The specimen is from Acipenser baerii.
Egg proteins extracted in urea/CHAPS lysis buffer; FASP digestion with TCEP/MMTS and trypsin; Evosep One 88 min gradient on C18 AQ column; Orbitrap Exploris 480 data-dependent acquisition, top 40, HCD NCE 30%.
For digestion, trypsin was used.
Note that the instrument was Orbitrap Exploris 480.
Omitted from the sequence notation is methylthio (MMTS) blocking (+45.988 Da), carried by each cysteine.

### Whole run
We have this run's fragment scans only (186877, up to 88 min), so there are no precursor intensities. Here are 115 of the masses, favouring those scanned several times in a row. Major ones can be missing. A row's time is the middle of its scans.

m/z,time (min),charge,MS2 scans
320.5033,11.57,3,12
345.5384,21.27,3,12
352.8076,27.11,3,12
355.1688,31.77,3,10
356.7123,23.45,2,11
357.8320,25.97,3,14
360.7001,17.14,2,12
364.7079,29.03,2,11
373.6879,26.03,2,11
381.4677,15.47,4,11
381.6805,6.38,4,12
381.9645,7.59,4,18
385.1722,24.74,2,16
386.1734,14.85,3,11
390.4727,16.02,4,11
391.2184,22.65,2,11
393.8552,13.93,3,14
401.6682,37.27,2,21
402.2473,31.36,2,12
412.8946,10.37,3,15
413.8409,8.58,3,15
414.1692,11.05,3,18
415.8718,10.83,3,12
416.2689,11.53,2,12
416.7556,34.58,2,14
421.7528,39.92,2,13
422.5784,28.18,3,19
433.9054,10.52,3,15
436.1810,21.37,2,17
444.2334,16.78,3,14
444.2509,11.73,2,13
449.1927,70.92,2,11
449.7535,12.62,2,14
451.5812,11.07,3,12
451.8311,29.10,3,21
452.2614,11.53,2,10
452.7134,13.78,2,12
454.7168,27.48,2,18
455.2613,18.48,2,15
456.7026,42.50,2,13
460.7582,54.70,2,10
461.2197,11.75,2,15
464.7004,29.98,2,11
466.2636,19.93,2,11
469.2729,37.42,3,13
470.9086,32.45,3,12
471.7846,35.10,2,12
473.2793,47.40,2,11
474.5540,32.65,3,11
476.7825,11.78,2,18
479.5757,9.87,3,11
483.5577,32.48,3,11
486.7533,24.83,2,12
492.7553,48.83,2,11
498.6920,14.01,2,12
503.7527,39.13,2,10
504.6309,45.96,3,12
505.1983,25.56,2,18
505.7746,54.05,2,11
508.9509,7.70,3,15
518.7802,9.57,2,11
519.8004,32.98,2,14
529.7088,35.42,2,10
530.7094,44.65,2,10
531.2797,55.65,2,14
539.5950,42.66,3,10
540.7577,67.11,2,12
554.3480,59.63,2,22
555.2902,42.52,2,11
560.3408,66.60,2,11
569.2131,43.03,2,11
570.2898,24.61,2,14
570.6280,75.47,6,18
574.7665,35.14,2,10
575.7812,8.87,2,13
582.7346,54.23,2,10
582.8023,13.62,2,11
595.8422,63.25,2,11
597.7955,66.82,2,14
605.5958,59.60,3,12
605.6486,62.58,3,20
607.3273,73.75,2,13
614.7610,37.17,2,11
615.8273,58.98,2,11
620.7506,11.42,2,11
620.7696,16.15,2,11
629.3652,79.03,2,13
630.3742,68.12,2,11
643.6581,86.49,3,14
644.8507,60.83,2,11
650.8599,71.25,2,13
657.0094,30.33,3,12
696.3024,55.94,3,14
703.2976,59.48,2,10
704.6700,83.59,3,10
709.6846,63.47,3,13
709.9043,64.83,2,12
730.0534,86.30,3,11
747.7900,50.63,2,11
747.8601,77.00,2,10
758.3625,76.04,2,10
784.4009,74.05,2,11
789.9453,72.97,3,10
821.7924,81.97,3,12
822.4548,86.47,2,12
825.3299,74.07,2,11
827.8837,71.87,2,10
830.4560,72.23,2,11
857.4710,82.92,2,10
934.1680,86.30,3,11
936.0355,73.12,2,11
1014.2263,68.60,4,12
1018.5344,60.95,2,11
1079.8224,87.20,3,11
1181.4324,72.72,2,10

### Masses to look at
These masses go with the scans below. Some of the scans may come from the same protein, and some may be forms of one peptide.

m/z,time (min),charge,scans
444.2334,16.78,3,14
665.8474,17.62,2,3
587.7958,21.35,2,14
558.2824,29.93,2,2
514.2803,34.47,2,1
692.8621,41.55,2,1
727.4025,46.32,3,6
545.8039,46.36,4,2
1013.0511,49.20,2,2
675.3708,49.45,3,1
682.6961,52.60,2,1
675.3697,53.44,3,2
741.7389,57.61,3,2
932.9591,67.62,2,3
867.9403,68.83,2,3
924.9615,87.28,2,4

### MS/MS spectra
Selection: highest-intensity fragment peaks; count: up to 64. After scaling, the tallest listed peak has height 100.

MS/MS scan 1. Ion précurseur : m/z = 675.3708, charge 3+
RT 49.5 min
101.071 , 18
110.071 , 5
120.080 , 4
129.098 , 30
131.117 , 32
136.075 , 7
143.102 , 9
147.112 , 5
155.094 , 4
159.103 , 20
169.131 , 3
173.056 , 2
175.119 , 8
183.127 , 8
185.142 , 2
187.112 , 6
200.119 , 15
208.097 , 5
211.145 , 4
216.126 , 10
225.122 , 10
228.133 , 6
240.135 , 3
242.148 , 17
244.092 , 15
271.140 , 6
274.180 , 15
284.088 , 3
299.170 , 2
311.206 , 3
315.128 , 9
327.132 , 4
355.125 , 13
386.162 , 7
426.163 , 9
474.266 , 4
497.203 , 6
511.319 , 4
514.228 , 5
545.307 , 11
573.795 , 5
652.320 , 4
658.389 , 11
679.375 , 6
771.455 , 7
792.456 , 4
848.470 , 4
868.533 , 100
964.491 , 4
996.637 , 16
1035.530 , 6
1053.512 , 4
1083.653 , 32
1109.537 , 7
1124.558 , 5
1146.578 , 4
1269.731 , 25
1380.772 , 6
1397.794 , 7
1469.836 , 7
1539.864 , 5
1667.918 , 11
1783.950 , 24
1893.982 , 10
Peak annotations:
* 175.119 = y1
* 474.266 = y4
* 545.307 = y5
* 658.389 = y6
* 868.533 = y8
* 996.637 = y9
* 1083.653 = y10
* 1269.731 = y11
* 1397.794 = y12
* 1539.864 = y14
* 1667.918 = y16
* 242.148 = b2
* 1380.772 = y12-NH3
* 1893.982 = y18-NH3
* 225.122 = b2-NH3
* 173.056 = internal-DG
* 211.145 = internal-PL
* 244.092 = internal-QD
* 271.140 = internal-AAQ
* 315.128 = internal-DGAA
* 101.071 = immonium Q
Sequences that fit:
* LQDGAAAQWSKPLLAAEVR (confidence 0.99)

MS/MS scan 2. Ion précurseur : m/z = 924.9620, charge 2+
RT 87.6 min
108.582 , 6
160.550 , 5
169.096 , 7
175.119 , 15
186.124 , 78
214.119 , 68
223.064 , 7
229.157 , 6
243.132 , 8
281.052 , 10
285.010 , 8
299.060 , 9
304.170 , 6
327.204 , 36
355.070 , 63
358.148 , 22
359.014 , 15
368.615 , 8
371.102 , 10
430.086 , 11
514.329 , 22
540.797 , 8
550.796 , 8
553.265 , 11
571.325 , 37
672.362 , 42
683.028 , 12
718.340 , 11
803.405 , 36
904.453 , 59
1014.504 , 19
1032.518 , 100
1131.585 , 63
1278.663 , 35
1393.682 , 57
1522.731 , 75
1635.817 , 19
Peak annotations:
* 175.119 = y1
* 571.325 = y5
* 672.362 = y6
* 803.405 = y7
* 904.453 = y8
* 1032.518 = y9
* 1131.585 = y10
* 1278.663 = y11
* 1393.682 = y12
* 1522.731 = y13
* 1635.817 = y14
* 214.119 = b2
* 327.204 = b3
* 718.340 = b6
* 1014.504 = y9-H2O
* 553.265 = b5-H2O
* 186.124 = a2
Sequences that fit:
* NVIEDFVQTMTGPLER (confidence 0.99)

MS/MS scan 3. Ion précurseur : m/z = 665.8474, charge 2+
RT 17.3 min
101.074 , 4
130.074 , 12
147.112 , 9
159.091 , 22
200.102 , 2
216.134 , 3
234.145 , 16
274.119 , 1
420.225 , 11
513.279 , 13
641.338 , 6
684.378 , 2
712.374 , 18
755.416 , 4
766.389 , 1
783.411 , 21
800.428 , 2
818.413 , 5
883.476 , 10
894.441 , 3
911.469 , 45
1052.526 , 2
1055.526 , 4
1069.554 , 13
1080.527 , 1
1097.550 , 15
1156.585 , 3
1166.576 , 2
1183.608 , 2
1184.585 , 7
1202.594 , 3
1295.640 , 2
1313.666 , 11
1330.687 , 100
Peak annotations:
* 147.112 = y1
* 234.145 = y2
* 420.225 = y3
* 818.413 = y8
* 513.279 = b4
* 641.338 = b6
* 712.374 = b7
* 783.411 = b8
* 911.469 = b9
* 1097.550 = b10
* 1184.585 = b11
* 216.134 = y2-H2O
* 766.389 = b8-NH3
* 894.441 = b9-NH3
* 1080.527 = b10-NH3
* 1166.576 = b11-H2O
* 684.378 = a7
* 755.416 = a8
* 883.476 = a9
* 1069.554 = a10
* 1156.585 = a11
* 1330.687 = prec
* 200.102 = internal-AQ
* 274.119 = internal-WS
* 159.091 = immonium W
Sequences that fit:
* RLQDGAAAQWSK (confidence 0.99)

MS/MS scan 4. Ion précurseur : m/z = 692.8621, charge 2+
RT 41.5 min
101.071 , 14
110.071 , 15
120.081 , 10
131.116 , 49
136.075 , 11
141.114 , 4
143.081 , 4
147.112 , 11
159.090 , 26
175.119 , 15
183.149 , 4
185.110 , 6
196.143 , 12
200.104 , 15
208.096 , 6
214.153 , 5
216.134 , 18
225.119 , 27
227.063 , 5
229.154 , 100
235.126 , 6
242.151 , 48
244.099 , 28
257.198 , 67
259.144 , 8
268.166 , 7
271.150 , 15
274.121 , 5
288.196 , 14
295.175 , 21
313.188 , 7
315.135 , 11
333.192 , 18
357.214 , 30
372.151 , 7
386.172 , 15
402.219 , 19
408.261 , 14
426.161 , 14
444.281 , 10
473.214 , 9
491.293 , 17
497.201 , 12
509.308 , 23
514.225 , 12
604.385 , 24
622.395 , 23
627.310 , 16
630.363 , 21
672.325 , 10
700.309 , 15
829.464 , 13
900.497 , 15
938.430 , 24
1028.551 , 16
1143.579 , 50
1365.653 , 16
Relative to scan 1, the neutral mass is about 639.38 Da lighter. Shared peaks include scan 1's b2. Shifted by that mass: that scan's y8 to 229.154 (y2 here), y10 to 444.281 (y4 here), y11 to 630.363 (y5 here), y14 to 900.497 (y8 here), y16 to 1028.551 (y10 here).
Peak annotations:
* 229.154 = y2
* 444.281 = y4
* 630.363 = y5
* 829.464 = y7
* 900.497 = y8
* 1028.551 = y10
* 1143.579 = y11
* 242.151 = b2
* 627.310 = b7
* 214.153 = a2
* 200.104 = internal-GAA
* 295.175 = internal-SKP-H2O
* 313.188 = internal-SKP
* 372.151 = internal-QDGA
* 473.214 = internal-AQWS
* 101.071 = immonium Q
* 159.090 = immonium W
Sequences that fit:
* LQDGAAAQWSKPL (confidence 0.99)

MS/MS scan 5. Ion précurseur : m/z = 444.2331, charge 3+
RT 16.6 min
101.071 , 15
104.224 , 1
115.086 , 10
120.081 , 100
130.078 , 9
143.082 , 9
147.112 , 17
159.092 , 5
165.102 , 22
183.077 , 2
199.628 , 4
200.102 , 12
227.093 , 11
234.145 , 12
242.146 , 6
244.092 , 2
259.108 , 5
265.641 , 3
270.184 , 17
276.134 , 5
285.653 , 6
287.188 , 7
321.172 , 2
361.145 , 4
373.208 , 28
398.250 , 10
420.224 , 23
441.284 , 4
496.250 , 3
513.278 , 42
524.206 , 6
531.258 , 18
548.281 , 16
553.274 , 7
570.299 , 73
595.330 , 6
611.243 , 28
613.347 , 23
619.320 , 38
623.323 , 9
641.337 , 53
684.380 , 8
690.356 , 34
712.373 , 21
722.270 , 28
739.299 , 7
Same neutral mass as scan 3, in a different charge state. Shared peaks include that scan's b4, b6, b7, y1, y2 and y3.
Peak annotations:
* 147.112 = y1
* 234.145 = y2
* 420.224 = y3
* 548.281 = y4
* 619.320 = y5
* 690.356 = y6
* 531.258 = y10++
* 398.250 = b3
* 199.628 = b3++
* 513.278 = b4
* 570.299 = b5
* 285.653 = b5++
* 641.337 = b6
* 321.172 = b6++
* 712.373 = b7
* 265.641 = y4-H2O++
* 496.250 = b4-NH3
* 553.274 = b5-NH3
* 623.323 = b6-H2O
* 684.380 = a7
* 115.086 = internal-AA-CO
* 143.082 = internal-AA
* 200.102 = internal-AQ
* 244.092 = internal-QD
* 101.071 = immonium Q
* 159.092 = immonium W
Sequences that fit:
* RLQDGAAAQWSK (confidence 0.99)

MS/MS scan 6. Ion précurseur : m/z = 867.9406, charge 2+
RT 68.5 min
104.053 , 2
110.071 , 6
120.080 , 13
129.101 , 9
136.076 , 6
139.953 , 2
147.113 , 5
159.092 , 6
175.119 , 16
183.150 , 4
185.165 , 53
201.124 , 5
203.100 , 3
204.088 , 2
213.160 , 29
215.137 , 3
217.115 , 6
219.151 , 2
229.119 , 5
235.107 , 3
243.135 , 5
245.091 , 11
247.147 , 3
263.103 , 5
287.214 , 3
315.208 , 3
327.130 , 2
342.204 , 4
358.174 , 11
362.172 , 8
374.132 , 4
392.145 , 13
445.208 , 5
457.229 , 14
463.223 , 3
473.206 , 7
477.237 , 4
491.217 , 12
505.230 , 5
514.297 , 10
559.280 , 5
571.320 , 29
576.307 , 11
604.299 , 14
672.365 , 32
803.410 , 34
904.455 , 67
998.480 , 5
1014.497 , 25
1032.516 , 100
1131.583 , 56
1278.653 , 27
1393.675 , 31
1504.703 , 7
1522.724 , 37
Compared with scan 2, this peptide measures about 114.04 Da lighter. Shared peaks include that scan's y6, y7, y8, y9, y10, y11, y12 and y13. Shifted by that mass: that scan's b3 to 213.160 (b2 here), b6 to 604.299 (b5 here).
Peak annotations:
* 175.119 = y1
* 514.297 = y4
* 571.320 = y5
* 672.365 = y6
* 803.410 = y7
* 904.455 = y8
* 1032.516 = y9
* 1131.583 = y10
* 1278.653 = y11
* 1393.675 = y12
* 1522.724 = y13
* 213.160 = b2
* 342.204 = b3
* 457.229 = b4
* 604.299 = b5
* 1014.497 = y9-H2O
* 1504.703 = y13-H2O
* 185.165 = a2
* 576.307 = a5
* 215.137 = internal-IE-CO
* 235.107 = internal-DF-CO
* 243.135 = internal-IE
* 263.103 = internal-DF
* 362.172 = internal-DFV
* 374.132 = internal-EDF-H2O
* 392.145 = internal-EDF
* 491.217 = internal-EDFV
* 505.230 = internal-IEDF
* 104.053 = immonium M
* 120.080 = immonium F
Sequences that fit:
* VIEDFVQTMTGPLER (confidence 0.99)

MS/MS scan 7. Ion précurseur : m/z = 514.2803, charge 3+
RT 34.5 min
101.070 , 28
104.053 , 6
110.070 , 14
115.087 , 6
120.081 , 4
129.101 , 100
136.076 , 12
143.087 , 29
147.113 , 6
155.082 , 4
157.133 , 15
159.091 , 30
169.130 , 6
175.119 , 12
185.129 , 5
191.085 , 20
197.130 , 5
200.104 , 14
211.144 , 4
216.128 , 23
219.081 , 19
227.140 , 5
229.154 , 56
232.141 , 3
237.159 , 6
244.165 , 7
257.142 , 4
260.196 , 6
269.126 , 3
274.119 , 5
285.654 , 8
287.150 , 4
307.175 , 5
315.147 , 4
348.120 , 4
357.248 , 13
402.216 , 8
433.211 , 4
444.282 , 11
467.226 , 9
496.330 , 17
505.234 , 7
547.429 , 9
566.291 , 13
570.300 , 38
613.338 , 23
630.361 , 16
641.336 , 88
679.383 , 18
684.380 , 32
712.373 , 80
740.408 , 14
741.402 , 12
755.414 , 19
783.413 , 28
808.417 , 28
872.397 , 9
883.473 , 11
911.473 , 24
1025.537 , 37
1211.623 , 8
Compared with scan 4, this peptide measures about 156.11 Da heavier. Recurring here: that scan's y2, y4 and y5. Moved by the same mass: that scan's b7 to 783.413 (b8 here).
Peak annotations:
* 229.154 = y2
* 357.248 = y3
* 444.282 = y4
* 630.361 = y5
* 257.142 = b4++
* 570.300 = b5
* 285.654 = b5++
* 641.336 = b6
* 712.373 = b7
* 783.413 = b8
* 911.473 = b9
* 211.144 = y2-H2O
* 613.338 = y5-NH3
* 740.408 = y6-H2O
* 883.473 = y8-NH3
* 684.380 = a7
* 755.414 = a8
* 200.104 = internal-AQ
* 274.119 = internal-WS
* 287.150 = internal-QW-CO
* 315.147 = internal-QW
* 402.216 = internal-WSK
* 101.070 = immonium Q
* 159.091 = immonium W
Sequences that fit:
* RLQDGAAAQWSKPL (confidence 0.99)

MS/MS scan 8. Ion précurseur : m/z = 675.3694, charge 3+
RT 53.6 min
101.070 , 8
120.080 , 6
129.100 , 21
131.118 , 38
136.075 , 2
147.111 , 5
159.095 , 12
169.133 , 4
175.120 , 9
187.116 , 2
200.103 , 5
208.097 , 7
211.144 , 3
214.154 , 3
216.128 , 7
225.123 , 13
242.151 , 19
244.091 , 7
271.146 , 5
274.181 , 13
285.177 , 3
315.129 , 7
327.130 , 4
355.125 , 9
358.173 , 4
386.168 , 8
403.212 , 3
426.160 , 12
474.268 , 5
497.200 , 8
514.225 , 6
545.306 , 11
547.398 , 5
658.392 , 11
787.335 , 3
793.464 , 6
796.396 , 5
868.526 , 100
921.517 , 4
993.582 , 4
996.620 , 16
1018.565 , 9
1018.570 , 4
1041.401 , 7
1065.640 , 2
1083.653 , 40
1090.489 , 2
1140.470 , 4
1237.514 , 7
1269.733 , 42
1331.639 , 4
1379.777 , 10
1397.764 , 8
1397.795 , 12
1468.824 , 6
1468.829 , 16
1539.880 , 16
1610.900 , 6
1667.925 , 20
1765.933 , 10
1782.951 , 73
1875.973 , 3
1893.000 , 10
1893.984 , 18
Same precursor as scan 1, but 4 min later. The peaks in common include that scan's y6, y8, y9, y10, y11, y12, y14 and y16.
Peak annotations:
* 175.120 = y1
* 474.268 = y4
* 545.306 = y5
* 658.392 = y6
* 868.526 = y8
* 996.620 = y9
* 1083.653 = y10
* 1269.733 = y11
* 1397.795 = y12
* 1468.829 = y13
* 1539.880 = y14
* 1610.900 = y15
* 1667.925 = y16
* 1782.951 = y17
* 242.151 = b2
* 1065.640 = y10-H2O
* 1379.777 = y12-H2O
* 1765.933 = y17-NH3
* 1893.000 = y18-H2O
* 1893.984 = y18-NH3
* 225.123 = b2-NH3
* 214.154 = a2
* 200.103 = internal-AQ
* 211.144 = internal-PL
* 315.129 = internal-DGAA
* 101.070 = immonium Q
* 159.095 = immonium W
Sequences that fit:
* LQDGAAAQWSKPLLAAEVR (confidence 0.99)

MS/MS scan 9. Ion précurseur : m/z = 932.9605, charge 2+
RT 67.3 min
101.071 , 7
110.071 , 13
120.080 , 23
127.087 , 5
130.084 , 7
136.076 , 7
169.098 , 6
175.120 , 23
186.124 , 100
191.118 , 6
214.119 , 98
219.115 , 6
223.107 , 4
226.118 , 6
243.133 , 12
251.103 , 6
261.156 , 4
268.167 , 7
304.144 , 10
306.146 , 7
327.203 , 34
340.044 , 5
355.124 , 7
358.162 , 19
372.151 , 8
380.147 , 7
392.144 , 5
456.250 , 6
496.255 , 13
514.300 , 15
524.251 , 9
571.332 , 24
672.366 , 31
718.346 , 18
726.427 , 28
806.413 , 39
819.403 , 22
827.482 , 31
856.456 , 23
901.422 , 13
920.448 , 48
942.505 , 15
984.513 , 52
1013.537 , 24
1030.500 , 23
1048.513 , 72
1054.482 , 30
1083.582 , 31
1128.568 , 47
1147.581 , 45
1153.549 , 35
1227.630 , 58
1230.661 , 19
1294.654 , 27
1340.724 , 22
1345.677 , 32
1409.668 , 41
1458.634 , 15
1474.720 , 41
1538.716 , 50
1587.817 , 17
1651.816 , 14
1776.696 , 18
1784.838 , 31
Relative to scan 2, this peptide measures about 16.00 Da heavier. Recurring here: scan 2's b2, b3, b6, y1 and y6. Moved by the same mass: scan 2's y7 to 819.403, y8 to 920.448, y9 to 1048.513, y10 to 1147.581, y11 to 1294.654.
Peak annotations:
* 175.120 = y1
* 514.300 = y4
* 672.366 = y6
* 819.403 = y7
* 920.448 = y8
* 1048.513 = y9
* 1147.581 = y10
* 1294.654 = y11
* 1409.668 = y12
* 1538.716 = y13
* 1651.816 = y14
* 214.119 = b2
* 327.203 = b3
* 456.250 = b4
* 718.346 = b6
* 856.456 = y8-CH4SO
* 984.513 = y9-CH4SO
* 1030.500 = y9-H2O
* 1083.582 = y10-CH4SO
* 1345.677 = y12-CH4SO
* 1474.720 = y13-CH4SO
* 186.124 = a2
* 243.133 = internal-IE
* 268.167 = internal-GPL
* 358.162 = internal-IED
* 392.144 = internal-EDF
* 101.071 = immonium Q
* 120.080 = immonium F
Sequences that fit:
* NVIEDFVQTM(+15.99)TGPLER (confidence 0.99)
Likely interfering peptide: AFTGFIVDADTPGIQVGR [z=2] - b2 219.115, b5 524.251, y7 726.427, y9 942.505, y10 1013.537, y11 1128.568, y12 1227.630, y13 1340.724

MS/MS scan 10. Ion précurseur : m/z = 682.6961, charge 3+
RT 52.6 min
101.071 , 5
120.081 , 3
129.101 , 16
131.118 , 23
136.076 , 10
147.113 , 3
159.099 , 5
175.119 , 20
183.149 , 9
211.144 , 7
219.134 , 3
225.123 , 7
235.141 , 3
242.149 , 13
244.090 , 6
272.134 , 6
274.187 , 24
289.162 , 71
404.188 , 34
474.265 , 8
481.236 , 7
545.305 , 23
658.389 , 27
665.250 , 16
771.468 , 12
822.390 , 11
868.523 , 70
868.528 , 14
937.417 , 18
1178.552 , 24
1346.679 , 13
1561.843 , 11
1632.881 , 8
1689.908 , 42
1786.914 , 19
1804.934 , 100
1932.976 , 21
Peak annotations: -
Sequences that fit: no confident match

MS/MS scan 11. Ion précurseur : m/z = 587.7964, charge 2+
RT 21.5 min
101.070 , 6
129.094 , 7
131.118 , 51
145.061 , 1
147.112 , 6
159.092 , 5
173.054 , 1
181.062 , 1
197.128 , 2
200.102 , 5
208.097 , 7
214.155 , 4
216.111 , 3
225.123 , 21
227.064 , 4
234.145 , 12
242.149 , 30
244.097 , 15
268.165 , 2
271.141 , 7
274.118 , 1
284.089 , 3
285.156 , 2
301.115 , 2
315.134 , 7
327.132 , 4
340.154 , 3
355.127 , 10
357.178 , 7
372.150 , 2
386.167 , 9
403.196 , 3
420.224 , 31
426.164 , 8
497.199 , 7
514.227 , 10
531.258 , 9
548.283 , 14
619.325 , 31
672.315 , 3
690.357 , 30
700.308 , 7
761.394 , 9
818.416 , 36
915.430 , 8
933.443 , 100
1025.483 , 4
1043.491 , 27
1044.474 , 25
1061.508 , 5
Compared with scan 5, the neutral mass is about 156.10 Da lighter. The peaks in common include scan 5's y1, y2, y3, y4, y5, y6 and y10++. Moved by the same mass: scan 5's b3 to 242.149 (b2 here), b4 to 357.178 (b3 here).
Peak annotations:
* 147.112 = y1
* 234.145 = y2
* 420.224 = y3
* 548.283 = y4
* 619.325 = y5
* 690.357 = y6
* 761.394 = y7
* 818.416 = y8
* 933.443 = y9
* 1061.508 = y10
* 531.258 = y10++
* 242.149 = b2
* 357.178 = b3
* 403.196 = y3-NH3
* 915.430 = y9-H2O
* 1043.491 = y10-H2O
* 1044.474 = y10-NH3
* 225.123 = b2-NH3
* 340.154 = b3-NH3
* 214.155 = a2
* 145.061 = internal-DG-CO
* 173.054 = internal-DG
* 200.102 = internal-AQ
* 271.141 = internal-AAQ
* 274.118 = internal-WS
* 301.115 = internal-QDG
* 372.150 = internal-QDGA
* 101.070 = immonium Q
* 159.092 = immonium W
Sequences that fit:
* LQDGAAAQWSK (confidence 0.99)

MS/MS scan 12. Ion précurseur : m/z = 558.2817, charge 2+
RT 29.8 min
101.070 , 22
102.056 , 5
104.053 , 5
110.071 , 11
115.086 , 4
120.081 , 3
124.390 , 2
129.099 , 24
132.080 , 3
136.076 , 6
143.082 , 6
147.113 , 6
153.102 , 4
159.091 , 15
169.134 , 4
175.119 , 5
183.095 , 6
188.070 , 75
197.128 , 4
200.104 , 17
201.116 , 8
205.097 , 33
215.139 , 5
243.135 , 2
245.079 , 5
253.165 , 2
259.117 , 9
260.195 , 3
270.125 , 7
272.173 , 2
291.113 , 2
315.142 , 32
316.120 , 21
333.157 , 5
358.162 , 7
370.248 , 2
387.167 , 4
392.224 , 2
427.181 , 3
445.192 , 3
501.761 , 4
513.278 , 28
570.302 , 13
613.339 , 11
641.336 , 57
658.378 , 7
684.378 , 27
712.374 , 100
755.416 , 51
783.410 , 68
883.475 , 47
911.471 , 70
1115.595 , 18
Relative to scan 5, the neutral mass is about 215.13 Da lighter. The peaks in common include that scan's b4, b5, b6 and b7. Shifted by that mass: scan 5's y3 to 205.097 (y1 here), y4 to 333.157 (y2 here).
Peak annotations:
* 205.097 = y1
* 333.157 = y2
* 513.278 = b4
* 570.302 = b5
* 641.336 = b6
* 712.374 = b7
* 783.410 = b8
* 911.471 = b9
* 387.167 = y3-NH3
* 253.165 = b2-NH3
* 613.339 = a6
* 684.378 = a7
* 755.416 = a8
* 883.475 = a9
* 115.086 = internal-AA-CO
* 143.082 = internal-AA
* 200.104 = internal-AQ
* 101.070 = immonium Q
* 159.091 = immonium W
Sequences that fit:
* RLQDGAAAQW (confidence 0.99)

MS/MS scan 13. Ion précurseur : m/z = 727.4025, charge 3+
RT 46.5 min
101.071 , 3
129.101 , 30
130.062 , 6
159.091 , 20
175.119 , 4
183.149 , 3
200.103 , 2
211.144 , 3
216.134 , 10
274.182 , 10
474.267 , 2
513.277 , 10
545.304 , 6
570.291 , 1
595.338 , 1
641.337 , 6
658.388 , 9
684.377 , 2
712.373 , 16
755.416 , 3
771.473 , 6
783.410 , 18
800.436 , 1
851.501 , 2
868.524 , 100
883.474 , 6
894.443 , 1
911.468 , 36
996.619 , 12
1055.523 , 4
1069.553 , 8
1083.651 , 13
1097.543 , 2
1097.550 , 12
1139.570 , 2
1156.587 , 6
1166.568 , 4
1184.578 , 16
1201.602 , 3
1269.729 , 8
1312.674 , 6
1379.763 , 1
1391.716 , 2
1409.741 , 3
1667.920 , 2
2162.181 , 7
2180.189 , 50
Relative to scan 1, the neutral mass is about 156.10 Da heavier. The peaks in common include scan 1's y4, y5, y6, y8, y9, y10, y11 and y16.
Peak annotations:
* 175.119 = y1
* 474.267 = y4
* 545.304 = y5
* 658.388 = y6
* 771.473 = y7
* 868.524 = y8
* 996.619 = y9
* 1083.651 = y10
* 1269.729 = y11
* 1667.920 = y16
* 513.277 = b4
* 641.337 = b6
* 712.373 = b7
* 783.410 = b8
* 911.468 = b9
* 1097.550 = b10
* 1184.578 = b11
* 1312.674 = b12
* 851.501 = y8-NH3
* 894.443 = b9-NH3
* 1166.568 = b11-H2O
* 1391.716 = b13-H2O
* 684.377 = a7
* 755.416 = a8
* 883.474 = a9
* 1069.553 = a10
* 1156.587 = a11
* 2180.189 = prec
* 183.149 = internal-PL-CO
* 200.103 = internal-AQ
* 211.144 = internal-PL
* 216.134 = internal-SK
* 101.071 = immonium Q
* 159.091 = immonium W
Sequences that fit:
* RLQDGAAAQWSKPLLAAEVR (confidence 0.99)

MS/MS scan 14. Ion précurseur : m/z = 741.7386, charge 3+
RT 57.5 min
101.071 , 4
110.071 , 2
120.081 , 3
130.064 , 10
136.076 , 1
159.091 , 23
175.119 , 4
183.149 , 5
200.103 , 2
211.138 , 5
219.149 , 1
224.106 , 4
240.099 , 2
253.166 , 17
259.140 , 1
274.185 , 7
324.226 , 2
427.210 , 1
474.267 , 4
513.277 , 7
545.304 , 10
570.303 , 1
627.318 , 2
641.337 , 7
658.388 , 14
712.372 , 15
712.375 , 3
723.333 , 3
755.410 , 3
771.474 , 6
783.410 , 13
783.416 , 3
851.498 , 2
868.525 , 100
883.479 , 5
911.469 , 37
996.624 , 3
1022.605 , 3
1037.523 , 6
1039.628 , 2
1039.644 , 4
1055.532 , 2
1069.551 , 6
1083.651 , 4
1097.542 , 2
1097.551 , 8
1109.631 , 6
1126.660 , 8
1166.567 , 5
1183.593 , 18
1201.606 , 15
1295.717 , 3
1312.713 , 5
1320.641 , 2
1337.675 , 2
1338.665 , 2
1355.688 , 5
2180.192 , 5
Relative to scan 13, the neutral mass is about 43.01 Da heavier. Recurring here: scan 13's b9, b10, y1, y4, y5, y6, y7 and y8. Shifted by that mass: that scan's b12 to 1355.688, y9 to 1039.628, y10 to 1126.660.
Peak annotations:
* 175.119 = y1
* 274.185 = y2
* 474.267 = y4
* 545.304 = y5
* 658.388 = y6
* 771.474 = y7
* 868.525 = y8
* 1039.628 = y9
* 1126.660 = y10
* 513.277 = b4
* 570.303 = b5
* 641.337 = b6
* 712.375 = b7
* 783.410 = b8
* 911.469 = b9
* 1097.551 = b10
* 1355.688 = b12
* 851.498 = y8-NH3
* 1022.605 = y9-NH3
* 1109.631 = y10-NH3
* 1295.717 = y11-NH3
* 253.166 = b2-NH3
* 1166.567 = b11-H2O
* 1337.675 = b12-H2O
* 1338.665 = b12-NH3
* 883.479 = a9
* 1069.551 = a10
* 200.103 = internal-AQ
* 259.140 = internal-SK(+43.01)
* 324.226 = internal-PLL
* 101.071 = immonium Q
* 159.091 = immonium W
Sequences that fit:
* RLQDGAAAQWSK(+43.01)PLLAAEVR (confidence 0.90)

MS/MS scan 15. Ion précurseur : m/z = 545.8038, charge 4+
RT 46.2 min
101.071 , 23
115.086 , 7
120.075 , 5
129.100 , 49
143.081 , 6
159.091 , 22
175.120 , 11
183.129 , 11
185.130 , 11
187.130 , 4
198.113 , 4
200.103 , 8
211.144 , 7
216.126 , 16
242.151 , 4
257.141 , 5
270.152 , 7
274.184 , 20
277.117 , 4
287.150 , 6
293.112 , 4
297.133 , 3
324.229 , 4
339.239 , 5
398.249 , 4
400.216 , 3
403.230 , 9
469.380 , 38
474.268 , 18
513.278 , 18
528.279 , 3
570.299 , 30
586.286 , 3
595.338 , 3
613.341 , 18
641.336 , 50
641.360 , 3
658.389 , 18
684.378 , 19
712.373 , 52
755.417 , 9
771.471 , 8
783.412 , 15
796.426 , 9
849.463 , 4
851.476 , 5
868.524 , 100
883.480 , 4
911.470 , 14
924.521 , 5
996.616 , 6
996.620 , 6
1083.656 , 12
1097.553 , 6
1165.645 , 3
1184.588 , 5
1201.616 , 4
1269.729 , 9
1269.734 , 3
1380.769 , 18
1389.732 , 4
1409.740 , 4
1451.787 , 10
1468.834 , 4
Same neutral mass as scan 13, at another charge and at about the same time. Recurring here: that scan's y1, y4, y6, y7, y8, y9, y10 and y11.
Peak annotations:
* 175.120 = y1
* 274.184 = y2
* 403.230 = y3
* 474.268 = y4
* 658.389 = y6
* 771.471 = y7
* 868.524 = y8
* 996.620 = y9
* 1083.656 = y10
* 1269.729 = y11
* 1468.834 = y13
* 398.249 = b3
* 513.278 = b4
* 257.141 = b4++
* 570.299 = b5
* 641.336 = b6
* 712.373 = b7
* 783.412 = b8
* 911.470 = b9
* 1097.553 = b10
* 1184.588 = b11
* 1409.740 = b13
* 528.279 = y5-NH3
* 641.360 = y6-NH3
* 1380.769 = y12-NH3
* 1451.787 = y13-NH3
* 613.341 = a6
* 684.378 = a7
* 755.417 = a8
* 883.480 = a9
* 115.086 = internal-AA-CO
* 143.081 = internal-AA
* 185.130 = internal-LA
* 200.103 = internal-AQ
* 211.144 = internal-PL
* 242.151 = internal-LQ
* 324.229 = internal-PLL
* 339.239 = internal-KPL
* 101.071 = immonium Q
* 159.091 = immonium W
Sequences that fit:
* RLQDGAAAQWSKPLLAAEVR (confidence 0.99)

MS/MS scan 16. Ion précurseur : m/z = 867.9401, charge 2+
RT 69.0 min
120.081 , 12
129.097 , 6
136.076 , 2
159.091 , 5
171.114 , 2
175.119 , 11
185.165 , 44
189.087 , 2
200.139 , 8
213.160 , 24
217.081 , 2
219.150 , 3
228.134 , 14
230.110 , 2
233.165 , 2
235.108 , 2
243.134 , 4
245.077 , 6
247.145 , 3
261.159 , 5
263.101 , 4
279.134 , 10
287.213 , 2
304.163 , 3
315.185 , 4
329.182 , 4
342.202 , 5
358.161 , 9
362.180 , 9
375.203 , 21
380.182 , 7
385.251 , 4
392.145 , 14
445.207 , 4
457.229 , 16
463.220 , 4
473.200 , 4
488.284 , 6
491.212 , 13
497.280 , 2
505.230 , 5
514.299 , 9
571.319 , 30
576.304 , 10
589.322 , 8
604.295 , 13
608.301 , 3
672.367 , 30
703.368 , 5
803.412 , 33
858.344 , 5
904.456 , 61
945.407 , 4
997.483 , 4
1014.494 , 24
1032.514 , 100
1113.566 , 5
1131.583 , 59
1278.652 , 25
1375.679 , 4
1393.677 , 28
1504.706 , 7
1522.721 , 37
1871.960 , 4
The same precursor as scan 6. Shared peaks include that scan's y6, y7, y8, y9, y10, y11, y12 and y13.
Peak annotations:
* 175.119 = y1
* 304.163 = y2
* 514.299 = y4
* 571.319 = y5
* 672.367 = y6
* 803.412 = y7
* 904.456 = y8
* 1032.514 = y9
* 1131.583 = y10
* 1278.652 = y11
* 1393.677 = y12
* 1522.721 = y13
* 213.160 = b2
* 342.202 = b3
* 457.229 = b4
* 604.295 = b5
* 703.368 = b6
* 1113.566 = y10-H2O
* 1375.679 = y12-H2O
* 1504.706 = y13-H2O
* 185.165 = a2
* 576.304 = a5
* 200.139 = internal-VQ-CO
* 217.081 = internal-ED-CO
* 219.150 = internal-FV-CO
* 228.134 = internal-VQ
* 235.108 = internal-DF-CO
* 243.134 = internal-IE
* 245.077 = internal-ED
* 247.145 = internal-FV
* 263.101 = internal-DF
* 329.182 = internal-VQT
* 358.161 = internal-IED
* 375.203 = internal-FVQ
* 392.145 = internal-EDF
* 491.212 = internal-EDFV
* 505.230 = internal-IEDF
* 120.081 = immonium F
Sequences that fit:
* VIEDFVQTMTGPLER (confidence 0.99)

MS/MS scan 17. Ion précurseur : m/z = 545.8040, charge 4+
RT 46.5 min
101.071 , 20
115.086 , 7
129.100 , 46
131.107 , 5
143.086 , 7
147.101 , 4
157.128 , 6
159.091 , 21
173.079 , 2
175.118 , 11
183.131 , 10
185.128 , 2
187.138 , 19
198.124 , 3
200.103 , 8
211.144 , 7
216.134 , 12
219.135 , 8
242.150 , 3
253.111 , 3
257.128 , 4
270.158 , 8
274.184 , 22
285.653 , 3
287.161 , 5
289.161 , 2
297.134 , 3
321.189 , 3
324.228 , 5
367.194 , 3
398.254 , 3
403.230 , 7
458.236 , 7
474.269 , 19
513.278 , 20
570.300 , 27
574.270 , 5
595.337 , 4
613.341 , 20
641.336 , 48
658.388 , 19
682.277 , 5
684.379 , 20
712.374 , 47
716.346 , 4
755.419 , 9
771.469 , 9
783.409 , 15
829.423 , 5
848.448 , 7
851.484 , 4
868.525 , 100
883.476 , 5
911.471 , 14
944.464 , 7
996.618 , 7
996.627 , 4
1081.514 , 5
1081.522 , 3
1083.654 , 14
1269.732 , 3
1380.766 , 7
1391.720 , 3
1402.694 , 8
Same precursor as scan 15 and at about the same time. Recurring here: that scan's y3, y4, y6, y7, y8, y9, y10 and y11.
Peak annotations:
* 175.118 = y1
* 274.184 = y2
* 403.230 = y3
* 474.269 = y4
* 658.388 = y6
* 771.469 = y7
* 868.525 = y8
* 996.618 = y9
* 1083.654 = y10
* 1269.732 = y11
* 398.254 = b3
* 513.278 = b4
* 570.300 = b5
* 285.653 = b5++
* 641.336 = b6
* 712.374 = b7
* 783.409 = b8
* 911.471 = b9
* 1380.766 = y12-NH3
* 1391.720 = b13-H2O
* 613.341 = a6
* 684.379 = a7
* 755.419 = a8
* 883.476 = a9
* 185.128 = internal-LA
* 198.124 = internal-SK-H2O
* 200.103 = internal-AQ
* 211.144 = internal-PL
* 216.134 = internal-SK
* 242.150 = internal-LQ
* 324.228 = internal-PLL
* 101.071 = immonium Q
* 159.091 = immonium W
Sequences that fit:
* RLQDGAAAQWSKPLLAAEVR (confidence 0.99)

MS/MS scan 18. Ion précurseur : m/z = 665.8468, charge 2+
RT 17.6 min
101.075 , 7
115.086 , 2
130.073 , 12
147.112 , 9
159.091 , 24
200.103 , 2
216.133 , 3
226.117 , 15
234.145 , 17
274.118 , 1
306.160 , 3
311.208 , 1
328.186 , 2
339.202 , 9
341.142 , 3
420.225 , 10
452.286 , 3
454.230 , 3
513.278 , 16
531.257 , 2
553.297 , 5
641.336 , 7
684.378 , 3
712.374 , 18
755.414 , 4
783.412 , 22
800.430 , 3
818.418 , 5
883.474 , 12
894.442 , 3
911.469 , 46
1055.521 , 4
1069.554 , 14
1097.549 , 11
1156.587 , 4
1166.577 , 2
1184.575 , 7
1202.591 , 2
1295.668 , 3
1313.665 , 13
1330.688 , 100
The same precursor as scan 3 and at about the same time. Shared peaks include scan 3's b8, b9, b10, b11, y1, y2, y3 and y8.
Peak annotations:
* 147.112 = y1
* 234.145 = y2
* 420.225 = y3
* 818.418 = y8
* 531.257 = y10++
* 513.278 = b4
* 641.336 = b6
* 712.374 = b7
* 783.412 = b8
* 911.469 = b9
* 1097.549 = b10
* 1184.575 = b11
* 216.133 = y2-H2O
* 894.442 = b9-NH3
* 1166.577 = b11-H2O
* 684.378 = a7
* 755.414 = a8
* 883.474 = a9
* 1069.554 = a10
* 1156.587 = a11
* 1330.688 = prec
* 200.103 = internal-AQ
* 274.118 = internal-WS
* 159.091 = immonium W
Sequences that fit:
* RLQDGAAAQWSK (confidence 0.99)

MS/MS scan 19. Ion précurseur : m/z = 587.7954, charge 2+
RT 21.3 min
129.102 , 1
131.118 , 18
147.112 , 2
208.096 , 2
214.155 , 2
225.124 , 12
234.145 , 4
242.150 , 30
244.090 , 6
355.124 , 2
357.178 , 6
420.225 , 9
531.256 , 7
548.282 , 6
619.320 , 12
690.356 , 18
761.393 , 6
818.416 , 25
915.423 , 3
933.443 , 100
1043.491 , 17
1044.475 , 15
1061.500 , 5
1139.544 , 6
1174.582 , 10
The same precursor as scan 11 and at about the same time. Recurring here: that scan's y4, y5, y6, y7, y8, y9, y10 and y10++.
Peak annotations:
* 147.112 = y1
* 234.145 = y2
* 420.225 = y3
* 548.282 = y4
* 619.320 = y5
* 690.356 = y6
* 761.393 = y7
* 818.416 = y8
* 933.443 = y9
* 1061.500 = y10
* 531.256 = y10++
* 242.150 = b2
* 357.178 = b3
* 129.102 = y1-H2O
* 915.423 = y9-H2O
* 1043.491 = y10-H2O
* 1044.475 = y10-NH3
* 225.124 = b2-NH3
* 214.155 = a2
* 1174.582 = prec
Sequences that fit:
* LQDGAAAQWSK (confidence 0.99)

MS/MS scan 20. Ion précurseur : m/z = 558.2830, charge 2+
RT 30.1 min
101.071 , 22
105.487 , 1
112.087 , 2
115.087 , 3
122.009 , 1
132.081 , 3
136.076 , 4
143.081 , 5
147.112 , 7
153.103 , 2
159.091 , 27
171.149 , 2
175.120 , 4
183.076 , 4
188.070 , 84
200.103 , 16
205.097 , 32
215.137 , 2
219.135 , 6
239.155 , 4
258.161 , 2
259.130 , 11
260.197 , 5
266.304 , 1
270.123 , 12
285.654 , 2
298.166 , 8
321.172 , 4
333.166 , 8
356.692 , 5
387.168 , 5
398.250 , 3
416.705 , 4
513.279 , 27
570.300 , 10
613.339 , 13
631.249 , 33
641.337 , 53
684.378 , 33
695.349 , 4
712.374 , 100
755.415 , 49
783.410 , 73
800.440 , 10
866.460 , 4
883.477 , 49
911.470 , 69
The same precursor as scan 12 and at about the same time. Recurring here: scan 12's b4, b5, b6, b7, b8, b9 and y1.
Peak annotations:
* 205.097 = y1
* 398.250 = b3
* 513.279 = b4
* 570.300 = b5
* 285.654 = b5++
* 641.337 = b6
* 321.172 = b6++
* 712.374 = b7
* 356.692 = b7++
* 783.410 = b8
* 911.470 = b9
* 387.168 = y3-NH3
* 695.349 = b7-NH3
* 613.339 = a6
* 684.378 = a7
* 755.415 = a8
* 883.477 = a9
* 115.087 = internal-AA-CO
* 143.081 = internal-AA
* 200.103 = internal-AQ
* 101.071 = immonium Q
* 112.087 = immonium R-NH3
* 159.091 = immonium W
Sequences that fit:
* RLQDGAAAQW (confidence 0.99)

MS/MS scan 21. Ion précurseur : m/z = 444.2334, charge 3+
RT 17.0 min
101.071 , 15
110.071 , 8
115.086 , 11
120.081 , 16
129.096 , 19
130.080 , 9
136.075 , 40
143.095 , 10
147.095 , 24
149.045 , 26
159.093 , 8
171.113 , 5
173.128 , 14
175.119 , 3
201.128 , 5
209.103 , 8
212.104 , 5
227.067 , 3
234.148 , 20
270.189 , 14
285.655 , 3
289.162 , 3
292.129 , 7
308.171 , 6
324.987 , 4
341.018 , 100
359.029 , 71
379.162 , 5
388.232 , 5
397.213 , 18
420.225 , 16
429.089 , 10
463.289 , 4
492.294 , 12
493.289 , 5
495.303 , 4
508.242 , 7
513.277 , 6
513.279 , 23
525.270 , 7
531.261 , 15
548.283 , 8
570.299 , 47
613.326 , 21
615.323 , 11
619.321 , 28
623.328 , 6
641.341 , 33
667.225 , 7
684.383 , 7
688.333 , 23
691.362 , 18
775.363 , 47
The same neutral mass as scan 18, at another charge. The peaks in common include scan 18's b4, b6, y2, y3 and y10++.
Peak annotations:
* 234.148 = y2
* 420.225 = y3
* 548.283 = y4
* 619.321 = y5
* 531.261 = y10++
* 270.189 = b2
* 513.277 = b4
* 570.299 = b5
* 285.655 = b5++
* 641.341 = b6
* 623.328 = b6-H2O
* 101.071 = immonium Q
* 159.093 = immonium W
Sequences that fit:
* RLQDGAAAQWSK (confidence 0.99)

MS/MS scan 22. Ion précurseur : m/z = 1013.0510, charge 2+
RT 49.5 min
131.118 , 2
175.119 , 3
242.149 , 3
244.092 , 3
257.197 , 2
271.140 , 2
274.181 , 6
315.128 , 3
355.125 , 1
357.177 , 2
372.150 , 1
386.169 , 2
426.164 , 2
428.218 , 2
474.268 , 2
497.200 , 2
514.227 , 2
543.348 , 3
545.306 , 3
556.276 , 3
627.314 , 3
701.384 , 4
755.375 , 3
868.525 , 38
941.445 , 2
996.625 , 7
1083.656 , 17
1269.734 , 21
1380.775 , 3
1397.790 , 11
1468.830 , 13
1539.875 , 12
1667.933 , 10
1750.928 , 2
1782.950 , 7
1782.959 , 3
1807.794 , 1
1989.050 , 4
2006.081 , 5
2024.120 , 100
Peak annotations:
* 175.119 = y1
* 474.268 = y4
* 545.306 = y5
* 868.525 = y8
* 996.625 = y9
* 1083.656 = y10
* 1269.734 = y11
* 1397.790 = y12
* 1468.830 = y13
* 1539.875 = y14
* 1667.933 = y16
* 1782.950 = y17
* 242.149 = b2
* 357.177 = b3
* 556.276 = b6
* 627.314 = b7
* 755.375 = b8
* 941.445 = b9
* 1750.928 = b17
* 1380.775 = y12-NH3
* 244.092 = internal-QD
* 271.140 = internal-AAQ
* 315.128 = internal-DGAA
* 372.150 = internal-QDGA
Sequences that fit:
* LQDGAAAQWSKPLLAAEVR with an M+1 precursor (confidence 0.99)

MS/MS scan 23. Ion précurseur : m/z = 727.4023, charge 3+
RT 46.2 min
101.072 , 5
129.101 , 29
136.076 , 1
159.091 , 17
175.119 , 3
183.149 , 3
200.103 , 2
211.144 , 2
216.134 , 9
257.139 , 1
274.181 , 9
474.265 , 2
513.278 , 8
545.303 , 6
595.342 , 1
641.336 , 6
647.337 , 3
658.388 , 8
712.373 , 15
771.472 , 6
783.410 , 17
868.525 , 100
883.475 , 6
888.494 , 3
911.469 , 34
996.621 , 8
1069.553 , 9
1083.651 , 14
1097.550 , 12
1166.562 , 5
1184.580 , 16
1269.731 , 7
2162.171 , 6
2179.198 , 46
Same precursor as scan 13 and at about the same time. Shared peaks include scan 13's y4, y5, y6, y7, y8, y9, y10 and y11.
Peak annotations:
* 175.119 = y1
* 474.265 = y4
* 545.303 = y5
* 658.388 = y6
* 771.472 = y7
* 868.525 = y8
* 996.621 = y9
* 1083.651 = y10
* 1269.731 = y11
* 513.278 = b4
* 257.139 = b4++
* 641.336 = b6
* 712.373 = b7
* 783.410 = b8
* 911.469 = b9
* 1097.550 = b10
* 1184.580 = b11
* 1166.562 = b11-H2O
* 883.475 = a9
* 1069.553 = a10
* 183.149 = internal-PL-CO
* 200.103 = internal-AQ
* 211.144 = internal-PL
* 216.134 = internal-SK
* 595.342 = internal-PLLAAE
* 101.072 = immonium Q
* 159.091 = immonium W
Sequences that fit:
* RLQDGAAAQWSKPLLAAEVR (confidence 0.99)

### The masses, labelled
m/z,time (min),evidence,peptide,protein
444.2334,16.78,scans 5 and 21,RLQDGAAAQWSK,Vitellogenin (A0A662YPP2)
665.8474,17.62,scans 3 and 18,RLQDGAAAQWSK,Vitellogenin (A0A662YPP2)
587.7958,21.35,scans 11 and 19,LQDGAAAQWSK,Vitellogenin (A0A662YPP2)
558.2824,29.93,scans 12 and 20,RLQDGAAAQW,Vitellogenin (A0A662YPP2)
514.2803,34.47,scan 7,RLQDGAAAQWSKPL,Vitellogenin (A0A662YPP2)
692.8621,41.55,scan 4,LQDGAAAQWSKPL,Vitellogenin (A0A662YPP2)
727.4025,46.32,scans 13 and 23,RLQDGAAAQWSKPLLAAEVR,Vitellogenin (A0A662YPP2)
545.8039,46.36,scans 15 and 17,RLQDGAAAQWSKPLLAAEVR,Vitellogenin (A0A662YPP2)
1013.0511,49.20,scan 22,LQDGAAAQWSKPLLAAEVR with an M+1 precursor,Vitellogenin (A0A662YPP2)
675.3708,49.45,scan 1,LQDGAAAQWSKPLLAAEVR,Vitellogenin (A0A662YPP2)
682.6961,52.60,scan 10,unknown,-
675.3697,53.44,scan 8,LQDGAAAQWSKPLLAAEVR,Vitellogenin (A0A662YPP2)
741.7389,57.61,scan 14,RLQDGAAAQWSK(+43.01)PLLAAEVR,Vitellogenin (A0A662YPP2)
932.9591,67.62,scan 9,NVIEDFVQTM(+15.99)TGPLER,Vitellogenin (A0A662YPP2)
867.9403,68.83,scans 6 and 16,VIEDFVQTMTGPLER,Vitellogenin (A0A662YPP2)
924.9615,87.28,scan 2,NVIEDFVQTMTGPLER,Vitellogenin (A0A662YPP2)

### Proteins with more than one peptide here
- Scans 1, 2, 3, 4, 5, 6, 7, 8, 9, 11, 12, 13, 14, 15, 16, 17, 18, 19, 20, 21, 22 and 23: 9 peptides of Vitellogenin (EOD39_12989, A0A662YPP2, Acipenser ruthenus). These scans cover residues 742-757 and 767-786 of its 1635 residues.